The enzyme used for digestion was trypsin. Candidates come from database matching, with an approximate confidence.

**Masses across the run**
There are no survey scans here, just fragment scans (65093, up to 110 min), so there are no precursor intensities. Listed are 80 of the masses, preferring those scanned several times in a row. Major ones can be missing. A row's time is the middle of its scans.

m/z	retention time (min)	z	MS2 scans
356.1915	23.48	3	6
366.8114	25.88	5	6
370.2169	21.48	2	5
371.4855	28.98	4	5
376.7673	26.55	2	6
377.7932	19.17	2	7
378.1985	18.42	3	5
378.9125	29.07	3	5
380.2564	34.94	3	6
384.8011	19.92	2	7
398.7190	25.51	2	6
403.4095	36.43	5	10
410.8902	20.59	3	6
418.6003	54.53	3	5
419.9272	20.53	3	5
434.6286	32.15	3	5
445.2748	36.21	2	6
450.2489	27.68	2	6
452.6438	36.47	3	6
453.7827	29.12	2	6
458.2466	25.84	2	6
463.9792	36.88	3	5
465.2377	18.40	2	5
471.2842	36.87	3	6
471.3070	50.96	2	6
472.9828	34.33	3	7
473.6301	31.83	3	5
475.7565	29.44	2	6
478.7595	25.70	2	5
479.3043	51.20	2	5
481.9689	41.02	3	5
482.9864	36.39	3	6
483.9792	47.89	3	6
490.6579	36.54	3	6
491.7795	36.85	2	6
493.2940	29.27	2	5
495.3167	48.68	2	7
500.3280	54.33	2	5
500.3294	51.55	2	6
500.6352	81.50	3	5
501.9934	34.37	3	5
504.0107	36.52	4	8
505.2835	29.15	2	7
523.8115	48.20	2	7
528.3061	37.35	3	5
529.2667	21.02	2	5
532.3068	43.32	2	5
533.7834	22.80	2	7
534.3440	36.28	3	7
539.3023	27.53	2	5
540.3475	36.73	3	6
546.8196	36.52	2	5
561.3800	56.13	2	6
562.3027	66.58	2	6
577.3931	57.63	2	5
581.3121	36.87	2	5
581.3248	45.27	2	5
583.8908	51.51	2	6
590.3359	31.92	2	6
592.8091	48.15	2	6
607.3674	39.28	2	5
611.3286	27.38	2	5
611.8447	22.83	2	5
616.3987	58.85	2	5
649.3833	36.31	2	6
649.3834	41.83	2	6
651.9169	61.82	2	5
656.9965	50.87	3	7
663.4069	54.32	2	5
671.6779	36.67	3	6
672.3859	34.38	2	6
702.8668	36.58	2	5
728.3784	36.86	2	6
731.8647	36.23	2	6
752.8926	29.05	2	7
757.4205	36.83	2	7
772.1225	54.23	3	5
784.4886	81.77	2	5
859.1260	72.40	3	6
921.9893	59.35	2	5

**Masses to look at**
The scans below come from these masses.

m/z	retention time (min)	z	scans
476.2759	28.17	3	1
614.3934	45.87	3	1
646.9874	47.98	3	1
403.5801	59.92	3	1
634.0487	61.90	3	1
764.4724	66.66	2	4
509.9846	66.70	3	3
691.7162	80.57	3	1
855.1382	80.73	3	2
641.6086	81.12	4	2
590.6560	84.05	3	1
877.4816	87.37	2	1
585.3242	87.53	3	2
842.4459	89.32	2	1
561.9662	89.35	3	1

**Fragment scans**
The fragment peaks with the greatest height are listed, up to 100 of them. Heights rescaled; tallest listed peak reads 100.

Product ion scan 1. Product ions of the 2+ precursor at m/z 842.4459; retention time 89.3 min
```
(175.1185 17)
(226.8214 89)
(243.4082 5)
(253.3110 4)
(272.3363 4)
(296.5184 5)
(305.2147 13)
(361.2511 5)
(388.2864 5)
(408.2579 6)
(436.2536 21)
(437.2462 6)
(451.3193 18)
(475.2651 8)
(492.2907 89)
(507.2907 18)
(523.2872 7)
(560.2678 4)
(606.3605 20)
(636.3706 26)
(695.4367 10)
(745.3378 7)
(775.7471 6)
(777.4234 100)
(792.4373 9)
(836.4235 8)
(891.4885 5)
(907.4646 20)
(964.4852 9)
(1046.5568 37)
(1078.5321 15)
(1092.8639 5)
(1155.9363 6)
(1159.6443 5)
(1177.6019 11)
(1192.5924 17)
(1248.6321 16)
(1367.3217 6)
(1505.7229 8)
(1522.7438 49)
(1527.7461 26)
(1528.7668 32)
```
Fragment assignments: 175.1185 = y1 +R, 492.2907 = y4 +FGL, 777.4234 = y7 +GLD, 1078.5321 = y9 +WD, 1177.6019 = y10 +V, 1248.6321 = y11 +A, 436.2536 = b1 +[TMTpro]-M, 507.2907 = b2 +A, 606.3605 = b3 +V, 792.4373 = b4 +W, 907.4646 = b5 +D, 964.4852 = b6 +G, 1192.5924 = b8 +LD, 475.2651 = y4-NH3, 408.2579 = a1, 305.2147 = cleaved tag
Match: [TMTpro]-MAVWDGLDFGLR - almost certain

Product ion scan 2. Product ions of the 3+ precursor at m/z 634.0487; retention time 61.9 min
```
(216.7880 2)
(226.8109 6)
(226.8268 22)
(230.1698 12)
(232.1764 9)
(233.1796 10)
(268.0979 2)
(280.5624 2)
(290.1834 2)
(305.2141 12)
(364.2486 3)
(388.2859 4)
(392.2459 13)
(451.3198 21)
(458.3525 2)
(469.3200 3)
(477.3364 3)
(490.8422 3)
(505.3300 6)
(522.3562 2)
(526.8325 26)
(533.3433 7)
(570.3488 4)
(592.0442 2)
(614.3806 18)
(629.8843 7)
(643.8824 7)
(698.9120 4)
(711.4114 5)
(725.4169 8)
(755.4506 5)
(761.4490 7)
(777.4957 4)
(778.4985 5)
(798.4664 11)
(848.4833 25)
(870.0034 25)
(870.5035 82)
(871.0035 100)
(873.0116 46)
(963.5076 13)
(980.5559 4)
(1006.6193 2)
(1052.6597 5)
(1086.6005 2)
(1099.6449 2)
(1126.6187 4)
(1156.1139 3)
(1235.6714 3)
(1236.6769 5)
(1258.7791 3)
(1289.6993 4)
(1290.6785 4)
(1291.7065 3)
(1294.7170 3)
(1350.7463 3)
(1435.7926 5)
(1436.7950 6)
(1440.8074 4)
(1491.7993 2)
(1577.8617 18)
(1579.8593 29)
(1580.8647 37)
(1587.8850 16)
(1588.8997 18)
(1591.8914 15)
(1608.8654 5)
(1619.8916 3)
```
Fragment assignments: 451.3198 = y1 +K[TMTpro], 614.3806 = y2 +Y, 761.4490 = y3 +F, 848.4833 = y4 +S, 963.5076 = y5 +D, 392.2459 = b1 +[TMTpro]-S, 505.3300 = b2 +I, 469.3200 = b3^2+ +K[TMTpro], 1052.6597 = b4 +D, 526.8325 = b4^2+, 570.3488 = b5^2+ +S, 643.8824 = b6^2+ +F, 725.4169 = b7^2+ +Y, 364.2486 = a1, 477.3364 = a2, 305.2141 = cleaved tag
Match: [TMTpro]-SIK[TMTpro]DSFYK[TMTpro] - almost certain

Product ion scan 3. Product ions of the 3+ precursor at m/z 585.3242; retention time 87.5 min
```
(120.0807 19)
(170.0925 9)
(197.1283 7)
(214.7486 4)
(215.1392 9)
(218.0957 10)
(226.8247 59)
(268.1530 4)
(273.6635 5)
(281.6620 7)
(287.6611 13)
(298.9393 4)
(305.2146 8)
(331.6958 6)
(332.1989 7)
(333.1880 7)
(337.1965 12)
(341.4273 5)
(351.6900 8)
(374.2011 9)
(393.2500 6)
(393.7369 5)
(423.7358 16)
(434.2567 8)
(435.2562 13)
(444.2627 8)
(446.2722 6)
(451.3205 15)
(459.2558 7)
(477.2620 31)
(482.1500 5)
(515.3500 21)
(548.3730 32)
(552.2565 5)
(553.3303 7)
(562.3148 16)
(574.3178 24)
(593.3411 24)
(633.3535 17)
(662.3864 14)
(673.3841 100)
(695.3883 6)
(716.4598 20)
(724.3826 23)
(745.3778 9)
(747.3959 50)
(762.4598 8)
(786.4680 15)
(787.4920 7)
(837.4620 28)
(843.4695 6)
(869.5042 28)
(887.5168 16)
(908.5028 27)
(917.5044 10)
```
Fragment assignments: 333.1880 = y3 +TGR, 446.2722 = y4 +L, 593.3411 = y5 +F, 724.3826 = y6 +M, 837.4620 = y7 +L, 908.5028 = y8 +A, 434.2567 = b1 +[TMTpro]-E, 562.3148 = b2 +Q, 633.3535 = b3 +A, 747.3959 = b4 +N, 917.5044 = b6 +VA, 120.0807 = imm. F, 305.2146 = cleaved tag
Match: [TMTpro]-EQANVALMFLTGR - almost certain

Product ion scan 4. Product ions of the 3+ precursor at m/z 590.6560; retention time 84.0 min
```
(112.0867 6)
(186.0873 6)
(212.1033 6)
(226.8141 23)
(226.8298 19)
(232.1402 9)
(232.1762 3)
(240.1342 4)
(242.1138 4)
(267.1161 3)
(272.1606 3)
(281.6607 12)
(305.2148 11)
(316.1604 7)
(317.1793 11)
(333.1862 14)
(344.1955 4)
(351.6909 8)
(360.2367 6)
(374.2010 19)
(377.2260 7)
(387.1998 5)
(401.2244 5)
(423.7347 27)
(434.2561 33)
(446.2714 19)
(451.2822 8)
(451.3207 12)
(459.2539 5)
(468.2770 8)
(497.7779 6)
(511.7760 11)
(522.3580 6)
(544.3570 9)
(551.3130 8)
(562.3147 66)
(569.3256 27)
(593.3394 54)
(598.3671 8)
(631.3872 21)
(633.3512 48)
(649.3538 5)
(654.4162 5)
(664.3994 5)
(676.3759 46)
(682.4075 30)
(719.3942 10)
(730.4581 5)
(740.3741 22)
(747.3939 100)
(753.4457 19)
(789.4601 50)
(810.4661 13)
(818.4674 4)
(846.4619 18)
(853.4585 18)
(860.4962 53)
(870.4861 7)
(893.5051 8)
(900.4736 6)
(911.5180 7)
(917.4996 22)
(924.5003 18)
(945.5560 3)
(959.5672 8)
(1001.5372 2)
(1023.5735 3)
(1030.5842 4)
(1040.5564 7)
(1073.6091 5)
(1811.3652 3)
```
Against scan 3, this peptide measures about 16.00 Da heavier. The peaks in common include scan 3's b1, b2, b3, b4, b6, y3, y4 and y5. Moved by the same mass: scan 3's y6 to 740.3741, y7 to 853.4585, y8 to 924.5003.
Fragment assignments: 232.1402 = y2 +GR, 333.1862 = y3 +T, 446.2714 = y4 +L, 593.3394 = y5 +F, 740.3741 = y6 +M[Oxidation], 853.4585 = y7 +L, 924.5003 = y8 +A, 434.2561 = b1 +[TMTpro]-E, 562.3147 = b2 +Q, 633.3512 = b3 +A, 747.3939 = b4 +N, 846.4619 = b5 +V, 917.4996 = b6 +A, 1030.5842 = b7 +L, 316.1604 = y3-NH3, 676.3759 = y6-CH4SO, 789.4601 = y7-CH4SO, 860.4962 = y8-CH4SO, 959.5672 = y9-CH4SO, 1073.6091 = y10-CH4SO, 900.4736 = b6-NH3, 719.3942 = a4, 818.4674 = a5, 569.3256 = parent-CH4SO^3+, 186.0873 = int AN, 272.1606 = int LTG, 112.0867 = imm. R-NH3, 305.2148 = cleaved tag
Match: [TMTpro]-EQANVALM[Oxidation]FLTGR - almost certain

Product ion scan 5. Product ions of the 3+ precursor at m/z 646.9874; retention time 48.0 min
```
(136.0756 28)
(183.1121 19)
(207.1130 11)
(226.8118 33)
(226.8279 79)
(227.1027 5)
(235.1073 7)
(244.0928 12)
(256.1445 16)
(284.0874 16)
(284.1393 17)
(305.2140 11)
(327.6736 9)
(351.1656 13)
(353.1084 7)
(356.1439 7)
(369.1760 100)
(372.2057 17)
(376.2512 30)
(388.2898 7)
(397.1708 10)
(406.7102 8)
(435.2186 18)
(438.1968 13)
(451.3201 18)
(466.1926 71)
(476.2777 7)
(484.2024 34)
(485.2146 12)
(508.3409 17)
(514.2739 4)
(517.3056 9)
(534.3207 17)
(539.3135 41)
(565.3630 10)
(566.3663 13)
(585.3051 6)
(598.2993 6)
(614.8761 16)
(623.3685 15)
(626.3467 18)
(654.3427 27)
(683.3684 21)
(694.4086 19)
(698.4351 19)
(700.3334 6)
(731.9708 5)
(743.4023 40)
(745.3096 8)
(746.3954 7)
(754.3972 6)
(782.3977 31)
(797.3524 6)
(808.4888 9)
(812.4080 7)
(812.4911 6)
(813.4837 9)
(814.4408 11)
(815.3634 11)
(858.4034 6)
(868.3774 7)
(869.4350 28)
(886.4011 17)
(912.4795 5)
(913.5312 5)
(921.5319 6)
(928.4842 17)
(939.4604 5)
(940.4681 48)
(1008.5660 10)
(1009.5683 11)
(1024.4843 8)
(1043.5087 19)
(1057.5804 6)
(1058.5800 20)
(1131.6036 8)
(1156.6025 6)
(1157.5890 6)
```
Fragment assignments: 514.2739 = y5, 585.3051 = y6 +A, 700.3334 = y7 +D, 815.3634 = y8 +D, 886.4011 = y9 +A, 376.2512 = b1 +[TMTpro]-A, 539.3135 = b2 +Y, 626.3467 = b3 +S, 683.3684 = b4 +G, 812.4080 = b5 +E, 869.4350 = b6 +G, 940.4681 = b7 +A, 797.3524 = y8-H2O, 912.4795 = a7, 244.0928 = int GEG, 136.0756 = imm. Y, 305.2140 = cleaved tag
Match: [TMTpro]-AYSGEGAIADDAGNVS[Dehydrated]R - more likely than not

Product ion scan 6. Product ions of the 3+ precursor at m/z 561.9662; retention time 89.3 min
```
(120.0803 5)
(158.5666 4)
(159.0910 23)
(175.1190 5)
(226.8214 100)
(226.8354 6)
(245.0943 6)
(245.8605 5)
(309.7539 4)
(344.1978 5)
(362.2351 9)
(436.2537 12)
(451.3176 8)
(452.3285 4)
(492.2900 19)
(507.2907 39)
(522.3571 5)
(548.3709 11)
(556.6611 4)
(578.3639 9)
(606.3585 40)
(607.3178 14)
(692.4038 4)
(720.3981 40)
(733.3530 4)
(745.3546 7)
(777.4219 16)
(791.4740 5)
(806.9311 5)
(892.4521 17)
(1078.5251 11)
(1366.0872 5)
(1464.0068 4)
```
Same neutral mass as scan 1, in a different charge state and at about the same time. The peaks in common include scan 1's b1, b2, b3, y1, y4, y7 and y9.
Fragment assignments: 175.1190 = y1 +R, 492.2900 = y4 +FGL, 607.3178 = y5 +D, 720.3981 = y6 +L, 777.4219 = y7 +G, 892.4521 = y8 +D, 1078.5251 = y9 +W, 436.2537 = b1 +[TMTpro]-M, 507.2907 = b2 +A, 606.3585 = b3 +V, 578.3639 = a3, 120.0803 = imm. F, 159.0910 = imm. W
Match: [TMTpro]-MAVWDGLDFGLR - almost certain

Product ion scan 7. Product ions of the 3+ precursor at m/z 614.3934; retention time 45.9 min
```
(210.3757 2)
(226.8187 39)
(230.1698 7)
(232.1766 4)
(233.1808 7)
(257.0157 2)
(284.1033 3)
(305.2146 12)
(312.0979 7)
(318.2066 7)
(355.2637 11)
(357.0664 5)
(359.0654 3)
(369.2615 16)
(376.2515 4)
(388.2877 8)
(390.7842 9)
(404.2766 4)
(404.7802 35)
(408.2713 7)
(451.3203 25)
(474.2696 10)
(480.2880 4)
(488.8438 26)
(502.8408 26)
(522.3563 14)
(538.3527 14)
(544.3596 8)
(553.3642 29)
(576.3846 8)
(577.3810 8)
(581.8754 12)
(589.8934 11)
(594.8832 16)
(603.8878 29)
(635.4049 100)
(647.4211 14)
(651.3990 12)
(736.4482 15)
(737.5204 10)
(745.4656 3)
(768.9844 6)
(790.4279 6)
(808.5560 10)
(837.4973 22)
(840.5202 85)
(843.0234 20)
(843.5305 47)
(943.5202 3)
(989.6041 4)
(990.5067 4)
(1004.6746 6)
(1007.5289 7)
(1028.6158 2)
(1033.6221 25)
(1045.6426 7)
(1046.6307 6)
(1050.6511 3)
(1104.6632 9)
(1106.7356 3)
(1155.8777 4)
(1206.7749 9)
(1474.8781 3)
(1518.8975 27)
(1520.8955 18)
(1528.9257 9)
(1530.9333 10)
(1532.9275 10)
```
Fragment assignments: 451.3203 = y1 +K[TMTpro], 538.3527 = y2 +S, 635.4049 = y3 +P, 318.2066 = y3^2+, 736.4482 = y4 +T, 837.4973 = y5 +T, 1033.6221 = y7 +PV, 1104.6632 = y8 +A, 737.5204 = b1 +[TMTpro]-K[TMTpro], 369.2615 = b1^2+, 808.5560 = b2 +A, 404.7802 = b2^2+, 1004.6746 = b4 +PV, 502.8408 = b4^2+, 553.3642 = b5^2+ +T, 1206.7749 = b6 +T, 603.8878 = b6^2+, 544.3596 = b5-H2O^2+, 594.8832 = b6-H2O^2+, 305.2146 = cleaved tag
Match: [TMTpro]-K[TMTpro]APVTTPSK[TMTpro] - almost certain

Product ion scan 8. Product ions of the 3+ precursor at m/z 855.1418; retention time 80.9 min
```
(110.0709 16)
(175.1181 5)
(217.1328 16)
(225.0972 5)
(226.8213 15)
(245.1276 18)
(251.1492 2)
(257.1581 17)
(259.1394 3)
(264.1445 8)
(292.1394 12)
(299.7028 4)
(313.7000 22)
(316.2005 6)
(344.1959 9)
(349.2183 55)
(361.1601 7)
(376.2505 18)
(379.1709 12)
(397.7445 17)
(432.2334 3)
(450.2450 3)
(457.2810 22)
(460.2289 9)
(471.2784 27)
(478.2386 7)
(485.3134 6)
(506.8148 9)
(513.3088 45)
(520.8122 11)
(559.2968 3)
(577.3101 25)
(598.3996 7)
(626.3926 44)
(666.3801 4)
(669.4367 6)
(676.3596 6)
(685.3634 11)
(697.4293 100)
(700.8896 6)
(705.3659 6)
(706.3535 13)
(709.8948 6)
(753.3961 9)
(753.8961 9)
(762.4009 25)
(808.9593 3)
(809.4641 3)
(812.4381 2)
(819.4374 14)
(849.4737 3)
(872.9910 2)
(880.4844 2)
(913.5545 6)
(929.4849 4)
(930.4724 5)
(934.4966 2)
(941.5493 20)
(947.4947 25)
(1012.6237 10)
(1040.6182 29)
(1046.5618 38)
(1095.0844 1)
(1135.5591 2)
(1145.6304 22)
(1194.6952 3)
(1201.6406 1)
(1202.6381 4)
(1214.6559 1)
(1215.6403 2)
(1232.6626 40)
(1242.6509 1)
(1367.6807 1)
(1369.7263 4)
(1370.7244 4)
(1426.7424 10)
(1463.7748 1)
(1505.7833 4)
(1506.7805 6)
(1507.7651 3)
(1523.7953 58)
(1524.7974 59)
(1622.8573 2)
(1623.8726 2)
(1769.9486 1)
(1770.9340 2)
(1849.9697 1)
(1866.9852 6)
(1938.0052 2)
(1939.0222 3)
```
Fragment assignments: 175.1181 = y1 +R, 577.3101 = y5, 706.3535 = y6 +E, 819.4374 = y7 +I, 947.4947 = y8 +Q, 1046.5618 = y9 +V, 1145.6304 = y10 +V, 1232.6626 = y11 +S, 1369.7263 = y12 +H, 685.3634 = y12^2+, 1426.7424 = y13 +G, 1523.7953 = y14 +P, 762.4009 = y14^2+, 1622.8573 = y15 +V, 1866.9852 = y17 +PF, 1938.0052 = y18 +A, 376.2505 = b1 +[TMTpro]-A, 513.3088 = b2 +H, 257.1581 = b2^2+, 626.3926 = b3 +L, 313.7000 = b3^2+, 697.4293 = b4 +A, 349.2183 = b4^2+, 397.7445 = b5^2+ +P, 941.5493 = b6 +F, 471.2784 = b6^2+, 1040.6182 = b7 +V, 520.8122 = b7^2+, 1194.6952 = b9 +PG, 666.3801 = b10^2+ +H, 709.8948 = b11^2+ +S, 808.9593 = b13^2+ +VV, 872.9910 = b14^2+ +Q, 259.1394 = y2-NH3, 559.2968 = y5-H2O, 929.4849 = y8-H2O, 930.4724 = y8-NH3, 1214.6559 = y11-H2O, 1215.6403 = y11-NH3, 676.3596 = y12-H2O^2+, 705.3659 = y13-NH3^2+, 1505.7833 = y14-H2O, 1506.7805 = y14-NH3, 753.3961 = y14-H2O^2+, 1849.9697 = y17-NH3, 700.8896 = b11-H2O^2+, 485.3134 = a2, 598.3996 = a3, 669.4367 = a4, 913.5545 = a6, 1012.6237 = a7, 217.1328 = int PF-CO, 225.0972 = int HS, 245.1276 = int PF, 251.1492 = int HL, 292.1394 = int PGH, 344.1959 = int PFV, 379.1709 = int PGHS, 478.2386 = int PGHSV, 110.0709 = imm. H, 753.8961 = y14-H2O^2+ isotope, 809.4641 = b13^2+ isotope, 1370.7244 = y12 isotope, 1524.7974 = y14 isotope, 1623.8726 = y15 isotope, 1939.0222 = y18 isotope
Match: [TMTpro]-AHLAPFVPGHSVVQIEGMLTR - almost certain

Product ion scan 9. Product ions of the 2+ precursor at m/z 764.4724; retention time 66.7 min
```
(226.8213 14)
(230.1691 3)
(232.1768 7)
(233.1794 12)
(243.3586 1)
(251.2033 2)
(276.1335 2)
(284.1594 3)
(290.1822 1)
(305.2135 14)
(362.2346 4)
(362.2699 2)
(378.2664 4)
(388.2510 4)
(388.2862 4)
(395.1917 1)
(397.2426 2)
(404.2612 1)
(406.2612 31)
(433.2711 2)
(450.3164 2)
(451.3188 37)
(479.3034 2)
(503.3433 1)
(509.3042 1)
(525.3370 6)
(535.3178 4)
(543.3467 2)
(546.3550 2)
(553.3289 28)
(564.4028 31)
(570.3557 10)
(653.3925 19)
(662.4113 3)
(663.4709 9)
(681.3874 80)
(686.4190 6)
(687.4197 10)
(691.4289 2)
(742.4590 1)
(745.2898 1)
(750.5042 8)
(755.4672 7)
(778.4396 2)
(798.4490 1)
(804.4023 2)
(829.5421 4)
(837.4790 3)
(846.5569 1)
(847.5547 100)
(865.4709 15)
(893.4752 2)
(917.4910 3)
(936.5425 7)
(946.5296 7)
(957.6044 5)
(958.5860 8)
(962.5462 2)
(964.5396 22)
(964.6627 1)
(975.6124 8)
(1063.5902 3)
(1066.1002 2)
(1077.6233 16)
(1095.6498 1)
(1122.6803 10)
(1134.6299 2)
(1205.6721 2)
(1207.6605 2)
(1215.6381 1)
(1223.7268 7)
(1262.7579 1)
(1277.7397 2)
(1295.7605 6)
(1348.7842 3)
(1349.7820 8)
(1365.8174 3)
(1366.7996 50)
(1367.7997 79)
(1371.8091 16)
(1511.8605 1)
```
Fragment assignments: 451.3188 = y1 +K[TMTpro], 564.4028 = y2 +L, 663.4709 = y3 +V, 750.5042 = y4 +S, 847.5547 = y5 +P, 975.6124 = y6 +Q, 1122.6803 = y7 +F, 406.2612 = b1 +[TMTpro]-T, 553.3289 = b2 +F, 681.3874 = b3 +Q, 778.4396 = b4 +P, 865.4709 = b5 +S, 964.5396 = b6 +V, 1077.6233 = b7 +L, 829.5421 = y5-H2O, 957.6044 = y6-H2O, 958.5860 = y6-NH3, 479.3034 = y6-H2O^2+, 535.3178 = b2-H2O, 946.5296 = b6-H2O, 378.2664 = a1, 525.3370 = a2, 653.3925 = a3, 837.4790 = a5, 936.5425 = a6, 755.4672 = parent-H2O^2+, 276.1335 = int FQ, 284.1594 = int PSV, 397.2426 = int PSVL, 305.2135 = cleaved tag
Match: [TMTpro]-TFQPSVLK[TMTpro] - almost certain

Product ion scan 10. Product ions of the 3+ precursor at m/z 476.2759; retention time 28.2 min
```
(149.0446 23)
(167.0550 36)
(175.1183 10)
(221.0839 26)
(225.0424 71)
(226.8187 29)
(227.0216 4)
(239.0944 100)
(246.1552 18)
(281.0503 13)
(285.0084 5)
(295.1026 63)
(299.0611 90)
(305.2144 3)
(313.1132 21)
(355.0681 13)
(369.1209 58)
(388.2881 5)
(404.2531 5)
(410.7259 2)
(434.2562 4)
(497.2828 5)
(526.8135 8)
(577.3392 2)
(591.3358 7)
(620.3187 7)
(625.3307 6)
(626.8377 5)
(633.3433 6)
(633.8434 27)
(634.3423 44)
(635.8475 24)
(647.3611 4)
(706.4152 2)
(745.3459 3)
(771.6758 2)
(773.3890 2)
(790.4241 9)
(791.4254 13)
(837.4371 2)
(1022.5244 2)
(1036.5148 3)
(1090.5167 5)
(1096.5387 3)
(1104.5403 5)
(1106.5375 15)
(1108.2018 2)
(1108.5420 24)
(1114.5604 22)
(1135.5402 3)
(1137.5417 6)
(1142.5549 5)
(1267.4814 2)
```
Fragment assignments: 175.1183 = y1 +R, 246.1552 = y2 +A, 404.2531 = y4^2+ +K[TMTpro]E, 497.2828 = y6^2+ +AD, 434.2562 = b1 +[TMTpro]-E, 620.3187 = b3 +AD, 526.8135 = b4^2+ +K[TMTpro], 591.3358 = b5^2+ +E, 305.2144 = cleaved tag
Match: [TMTpro]-EADK[TMTpro]EAR - highly likely

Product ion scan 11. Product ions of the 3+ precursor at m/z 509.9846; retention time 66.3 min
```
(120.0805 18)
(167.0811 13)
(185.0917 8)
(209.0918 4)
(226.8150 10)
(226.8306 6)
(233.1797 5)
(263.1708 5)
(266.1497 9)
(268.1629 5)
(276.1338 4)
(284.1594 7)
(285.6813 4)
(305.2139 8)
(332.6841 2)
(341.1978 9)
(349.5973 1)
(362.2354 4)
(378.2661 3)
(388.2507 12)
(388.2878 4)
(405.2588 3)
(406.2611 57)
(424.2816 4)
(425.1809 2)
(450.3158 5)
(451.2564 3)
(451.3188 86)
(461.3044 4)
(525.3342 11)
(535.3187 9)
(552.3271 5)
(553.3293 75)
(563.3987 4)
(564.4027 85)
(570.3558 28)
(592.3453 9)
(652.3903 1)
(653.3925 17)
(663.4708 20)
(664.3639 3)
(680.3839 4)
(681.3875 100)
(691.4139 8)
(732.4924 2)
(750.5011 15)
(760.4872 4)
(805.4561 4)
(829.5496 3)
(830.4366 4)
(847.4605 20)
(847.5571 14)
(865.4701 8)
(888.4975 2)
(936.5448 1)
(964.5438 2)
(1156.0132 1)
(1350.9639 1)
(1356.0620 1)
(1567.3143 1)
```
Same neutral mass as scan 9, at another charge and at about the same time. The peaks in common include scan 9's b3, b5, b6, y1, y2, y3, y4 and y5.
Fragment assignments: 451.3188 = y1 +K[TMTpro], 564.4027 = y2 +L, 663.4708 = y3 +V, 750.5011 = y4 +S, 847.5571 = y5 +P, 424.2816 = y5^2+, 406.2611 = b1 +[TMTpro]-T, 553.3293 = b2 +F, 681.3875 = b3 +Q, 865.4701 = b5 +PS, 964.5438 = b6 +V, 732.4924 = y4-H2O, 829.5496 = y5-H2O, 535.3187 = b2-H2O, 664.3639 = b3-NH3, 847.4605 = b5-H2O, 378.2661 = a1, 525.3342 = a2, 653.3925 = a3, 936.5448 = a6, 167.0811 = int PS-H2O, 185.0917 = int PS, 266.1497 = int PSV-H2O, 276.1338 = int FQ, 284.1594 = int PSV, 120.0805 = imm. F, 305.2139 = cleaved tag
Match: [TMTpro]-TFQPSVLK[TMTpro] - almost certain

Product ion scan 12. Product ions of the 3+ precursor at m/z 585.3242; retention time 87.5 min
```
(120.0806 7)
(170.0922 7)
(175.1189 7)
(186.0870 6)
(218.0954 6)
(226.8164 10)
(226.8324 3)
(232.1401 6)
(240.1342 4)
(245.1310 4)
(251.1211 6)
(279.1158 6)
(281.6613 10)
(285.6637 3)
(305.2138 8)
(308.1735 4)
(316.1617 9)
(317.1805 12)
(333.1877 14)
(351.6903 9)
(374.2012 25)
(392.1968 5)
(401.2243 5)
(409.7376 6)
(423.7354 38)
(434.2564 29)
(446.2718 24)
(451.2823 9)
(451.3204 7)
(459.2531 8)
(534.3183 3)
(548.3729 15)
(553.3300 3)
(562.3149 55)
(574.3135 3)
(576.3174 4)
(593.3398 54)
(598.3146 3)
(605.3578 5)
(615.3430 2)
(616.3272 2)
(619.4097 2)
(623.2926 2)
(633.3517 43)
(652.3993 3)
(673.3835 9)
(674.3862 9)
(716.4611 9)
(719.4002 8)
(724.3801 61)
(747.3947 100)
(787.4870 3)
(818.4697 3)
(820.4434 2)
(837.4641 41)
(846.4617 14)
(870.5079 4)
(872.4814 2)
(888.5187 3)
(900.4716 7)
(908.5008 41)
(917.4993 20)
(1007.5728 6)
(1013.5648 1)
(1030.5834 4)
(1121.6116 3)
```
The same precursor as scan 3 and at about the same time. The peaks in common include that scan's b4, b6, y3, y4, y5, y6, y7 and y8.
Fragment assignments: 175.1189 = y1 +R, 232.1401 = y2 +G, 333.1877 = y3 +T, 446.2718 = y4 +L, 593.3398 = y5 +F, 724.3801 = y6 +M, 837.4641 = y7 +L, 908.5008 = y8 +A, 1007.5728 = y9 +V, 1121.6116 = y10 +N, 434.2564 = b1 +[TMTpro]-E, 562.3149 = b2 +Q, 633.3517 = b3 +A, 747.3947 = b4 +N, 846.4617 = b5 +V, 917.4993 = b6 +A, 1030.5834 = b7 +L, 316.1617 = y3-NH3, 576.3174 = y5-NH3, 820.4434 = y7-NH3, 615.3430 = b3-H2O, 616.3272 = b3-NH3, 900.4716 = b6-NH3, 1013.5648 = b7-NH3, 534.3183 = a2, 605.3578 = a3, 719.4002 = a4, 818.4697 = a5, 186.0870 = int AN, 245.1310 = int LM, 251.1211 = int MF-CO, 279.1158 = int MF, 392.1968 = int LMF, 120.0806 = imm. F, 305.2138 = cleaved tag
Match: [TMTpro]-EQANVALMFLTGR - almost certain

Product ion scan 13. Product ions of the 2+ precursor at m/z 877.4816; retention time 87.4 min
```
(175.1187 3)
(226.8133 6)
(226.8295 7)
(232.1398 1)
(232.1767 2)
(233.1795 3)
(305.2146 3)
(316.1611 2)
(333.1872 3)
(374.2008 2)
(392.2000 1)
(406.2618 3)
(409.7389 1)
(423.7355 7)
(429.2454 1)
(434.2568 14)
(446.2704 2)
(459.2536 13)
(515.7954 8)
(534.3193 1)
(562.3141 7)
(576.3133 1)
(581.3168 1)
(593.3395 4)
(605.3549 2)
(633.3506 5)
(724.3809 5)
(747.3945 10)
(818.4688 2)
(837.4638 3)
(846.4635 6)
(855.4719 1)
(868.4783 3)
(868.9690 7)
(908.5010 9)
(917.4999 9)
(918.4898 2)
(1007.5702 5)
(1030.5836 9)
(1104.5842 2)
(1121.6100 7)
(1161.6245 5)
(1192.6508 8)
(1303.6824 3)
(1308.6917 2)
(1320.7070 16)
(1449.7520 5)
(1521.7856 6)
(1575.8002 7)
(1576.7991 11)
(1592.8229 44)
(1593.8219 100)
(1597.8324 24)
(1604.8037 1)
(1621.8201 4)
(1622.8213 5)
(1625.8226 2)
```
Same neutral mass as scan 3, in a different charge state and at about the same time. The peaks in common include that scan's b4, b6, y3, y4, y5, y6, y7 and y8.
Fragment assignments: 175.1187 = y1 +R, 232.1398 = y2 +G, 333.1872 = y3 +T, 446.2704 = y4 +L, 593.3395 = y5 +F, 724.3809 = y6 +M, 837.4638 = y7 +L, 908.5010 = y8 +A, 1007.5702 = y9 +V, 1121.6100 = y10 +N, 1192.6508 = y11 +A, 1320.7070 = y12 +Q, 434.2568 = b1 +[TMTpro]-E, 562.3141 = b2 +Q, 633.3506 = b3 +A, 747.3945 = b4 +N, 846.4635 = b5 +V, 917.4999 = b6 +A, 1030.5836 = b7 +L, 1161.6245 = b8 +M, 1308.6917 = b9 +F, 316.1611 = y3-NH3, 429.2454 = y4-NH3, 576.3133 = y5-NH3, 1104.5842 = y10-NH3, 1303.6824 = y12-NH3, 406.2618 = a1, 534.3193 = a2, 605.3549 = a3, 818.4688 = a5, 868.4783 = parent-H2O^2+, 868.9690 = parent-NH3^2+, 392.2000 = int LMF, 305.2146 = cleaved tag
Match: [TMTpro]-EQANVALMFLTGR - almost certain

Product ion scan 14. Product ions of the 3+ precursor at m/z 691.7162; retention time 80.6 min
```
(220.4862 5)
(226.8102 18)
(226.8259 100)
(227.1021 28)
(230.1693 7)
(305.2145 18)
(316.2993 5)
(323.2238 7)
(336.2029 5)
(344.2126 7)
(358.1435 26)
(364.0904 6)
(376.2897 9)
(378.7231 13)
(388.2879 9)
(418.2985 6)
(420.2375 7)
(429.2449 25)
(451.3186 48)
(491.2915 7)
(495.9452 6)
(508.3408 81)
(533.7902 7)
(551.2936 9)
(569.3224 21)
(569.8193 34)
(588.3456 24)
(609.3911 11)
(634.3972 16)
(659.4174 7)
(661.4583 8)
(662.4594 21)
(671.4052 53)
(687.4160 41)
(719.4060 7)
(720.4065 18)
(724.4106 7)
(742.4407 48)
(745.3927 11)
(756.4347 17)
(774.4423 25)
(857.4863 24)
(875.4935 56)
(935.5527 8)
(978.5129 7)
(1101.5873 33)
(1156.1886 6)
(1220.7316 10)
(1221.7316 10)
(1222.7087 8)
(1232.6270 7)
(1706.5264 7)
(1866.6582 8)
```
Fragment assignments: 451.3186 = y1 +K[TMTpro], 508.3408 = y2 +G, 671.4052 = y3 +Y, 336.2029 = y3^2+, 742.4407 = y4 +A, 551.2936 = y7^2+ +EMV, 588.3456 = b2 +[TMTpro]-PW, 687.4160 = b3 +V, 774.4423 = b4 +S, 875.4935 = b5 +T, 1101.5873 = b7 +PE, 1232.6270 = b8 +M, 756.4347 = b4-H2O, 857.4863 = b5-H2O, 659.4174 = a3, 227.1021 = int PE, 358.1435 = int PEM, 305.2145 = cleaved tag
Match: [TMTpro]-PWVSTPEMVAYGK[TMTpro] - almost certain

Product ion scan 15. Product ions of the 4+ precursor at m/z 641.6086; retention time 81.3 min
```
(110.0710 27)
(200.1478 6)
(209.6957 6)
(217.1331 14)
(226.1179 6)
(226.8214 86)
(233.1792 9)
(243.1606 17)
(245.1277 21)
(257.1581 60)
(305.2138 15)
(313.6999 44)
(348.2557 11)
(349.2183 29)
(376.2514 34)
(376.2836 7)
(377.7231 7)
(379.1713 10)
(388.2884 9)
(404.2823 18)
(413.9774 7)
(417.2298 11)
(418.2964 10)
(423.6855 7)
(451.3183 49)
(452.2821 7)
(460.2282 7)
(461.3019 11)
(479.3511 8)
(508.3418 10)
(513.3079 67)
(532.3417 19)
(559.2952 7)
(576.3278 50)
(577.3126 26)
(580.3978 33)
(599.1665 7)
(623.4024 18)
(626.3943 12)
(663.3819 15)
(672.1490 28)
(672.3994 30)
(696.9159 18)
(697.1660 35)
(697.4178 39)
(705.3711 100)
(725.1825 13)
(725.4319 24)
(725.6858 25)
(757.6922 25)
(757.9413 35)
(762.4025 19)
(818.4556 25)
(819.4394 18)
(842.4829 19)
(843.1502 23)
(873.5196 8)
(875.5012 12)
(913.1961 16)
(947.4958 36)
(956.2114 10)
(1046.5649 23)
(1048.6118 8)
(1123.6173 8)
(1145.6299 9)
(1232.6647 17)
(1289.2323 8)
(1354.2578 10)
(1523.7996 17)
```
Same neutral mass as scan 8, in a different charge state and at about the same time. Recurring here: that scan's y5, y7, y8, y9, y10, y11, y14 and y14^2+.
Fragment assignments: 577.3126 = y5, 819.4394 = y7 +IE, 947.4958 = y8 +Q, 1046.5649 = y9 +V, 1145.6299 = y10 +V, 1232.6647 = y11 +S, 1523.7996 = y14 +PGH, 762.4025 = y14^2+, 376.2514 = b1 +[TMTpro]-A, 513.3079 = b2 +H, 257.1581 = b2^2+, 626.3943 = b3 +L, 313.6999 = b3^2+, 349.2183 = b4^2+ +A, 559.2952 = y5-H2O, 348.2557 = a1, 217.1331 = int PF-CO, 245.1277 = int PF, 379.1713 = int PGHS, 110.0710 = imm. H, 305.2138 = cleaved tag
Match: [TMTpro]-AHLAPFVPGHSVVQIEGMLTR - almost certain

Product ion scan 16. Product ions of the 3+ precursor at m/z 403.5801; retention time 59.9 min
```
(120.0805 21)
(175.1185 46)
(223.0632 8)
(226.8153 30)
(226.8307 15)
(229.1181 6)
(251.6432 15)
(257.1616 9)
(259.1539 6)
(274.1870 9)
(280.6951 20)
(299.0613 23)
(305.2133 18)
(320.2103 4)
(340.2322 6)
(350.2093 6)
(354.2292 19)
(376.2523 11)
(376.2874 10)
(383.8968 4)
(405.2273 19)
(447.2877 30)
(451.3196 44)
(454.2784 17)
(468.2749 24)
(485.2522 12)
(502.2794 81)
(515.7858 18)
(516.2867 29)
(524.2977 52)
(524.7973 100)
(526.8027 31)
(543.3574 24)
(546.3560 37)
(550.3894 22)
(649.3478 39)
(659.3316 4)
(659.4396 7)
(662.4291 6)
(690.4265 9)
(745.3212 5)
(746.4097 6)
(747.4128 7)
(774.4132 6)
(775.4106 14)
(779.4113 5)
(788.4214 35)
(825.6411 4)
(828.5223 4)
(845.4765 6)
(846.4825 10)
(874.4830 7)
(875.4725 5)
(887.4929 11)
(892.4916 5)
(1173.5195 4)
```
Fragment assignments: 175.1185 = y1 +R, 274.1870 = y2 +V, 405.2273 = y3 +M, 502.2794 = y4 +P, 251.6432 = y4^2+, 649.3478 = y5 +F, 280.6951 = b2^2+ +[TMTpro]-VR, 354.2292 = b3^2+ +F, 468.2749 = b5^2+ +PM, 257.1616 = y2-NH3, 485.2522 = y4-NH3, 788.4214 = y6-NH3, 543.3574 = b2-NH3, 690.4265 = b3-NH3, 376.2874 = a1, 120.0805 = imm. F, 305.2133 = cleaved tag
Match: [TMTpro]-VRFPMVR - almost certain

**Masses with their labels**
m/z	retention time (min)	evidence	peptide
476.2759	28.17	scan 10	[TMTpro]-EADK[TMTpro]EAR
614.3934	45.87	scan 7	[TMTpro]-K[TMTpro]APVTTPSK[TMTpro]
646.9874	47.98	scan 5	[TMTpro]-AYSGEGAIADDAGNVS[Dehydrated]R (uncertain)
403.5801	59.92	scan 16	[TMTpro]-VRFPMVR
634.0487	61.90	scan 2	[TMTpro]-SIK[TMTpro]DSFYK[TMTpro]
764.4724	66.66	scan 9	[TMTpro]-TFQPSVLK[TMTpro]
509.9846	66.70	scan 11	[TMTpro]-TFQPSVLK[TMTpro]
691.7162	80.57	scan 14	[TMTpro]-PWVSTPEMVAYGK[TMTpro]
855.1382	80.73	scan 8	[TMTpro]-AHLAPFVPGHSVVQIEGMLTR
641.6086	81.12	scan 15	[TMTpro]-AHLAPFVPGHSVVQIEGMLTR
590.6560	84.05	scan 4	[TMTpro]-EQANVALM[Oxidation]FLTGR
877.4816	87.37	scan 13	[TMTpro]-EQANVALMFLTGR
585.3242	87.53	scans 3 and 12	[TMTpro]-EQANVALMFLTGR
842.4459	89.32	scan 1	[TMTpro]-MAVWDGLDFGLR
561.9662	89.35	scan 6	[TMTpro]-MAVWDGLDFGLR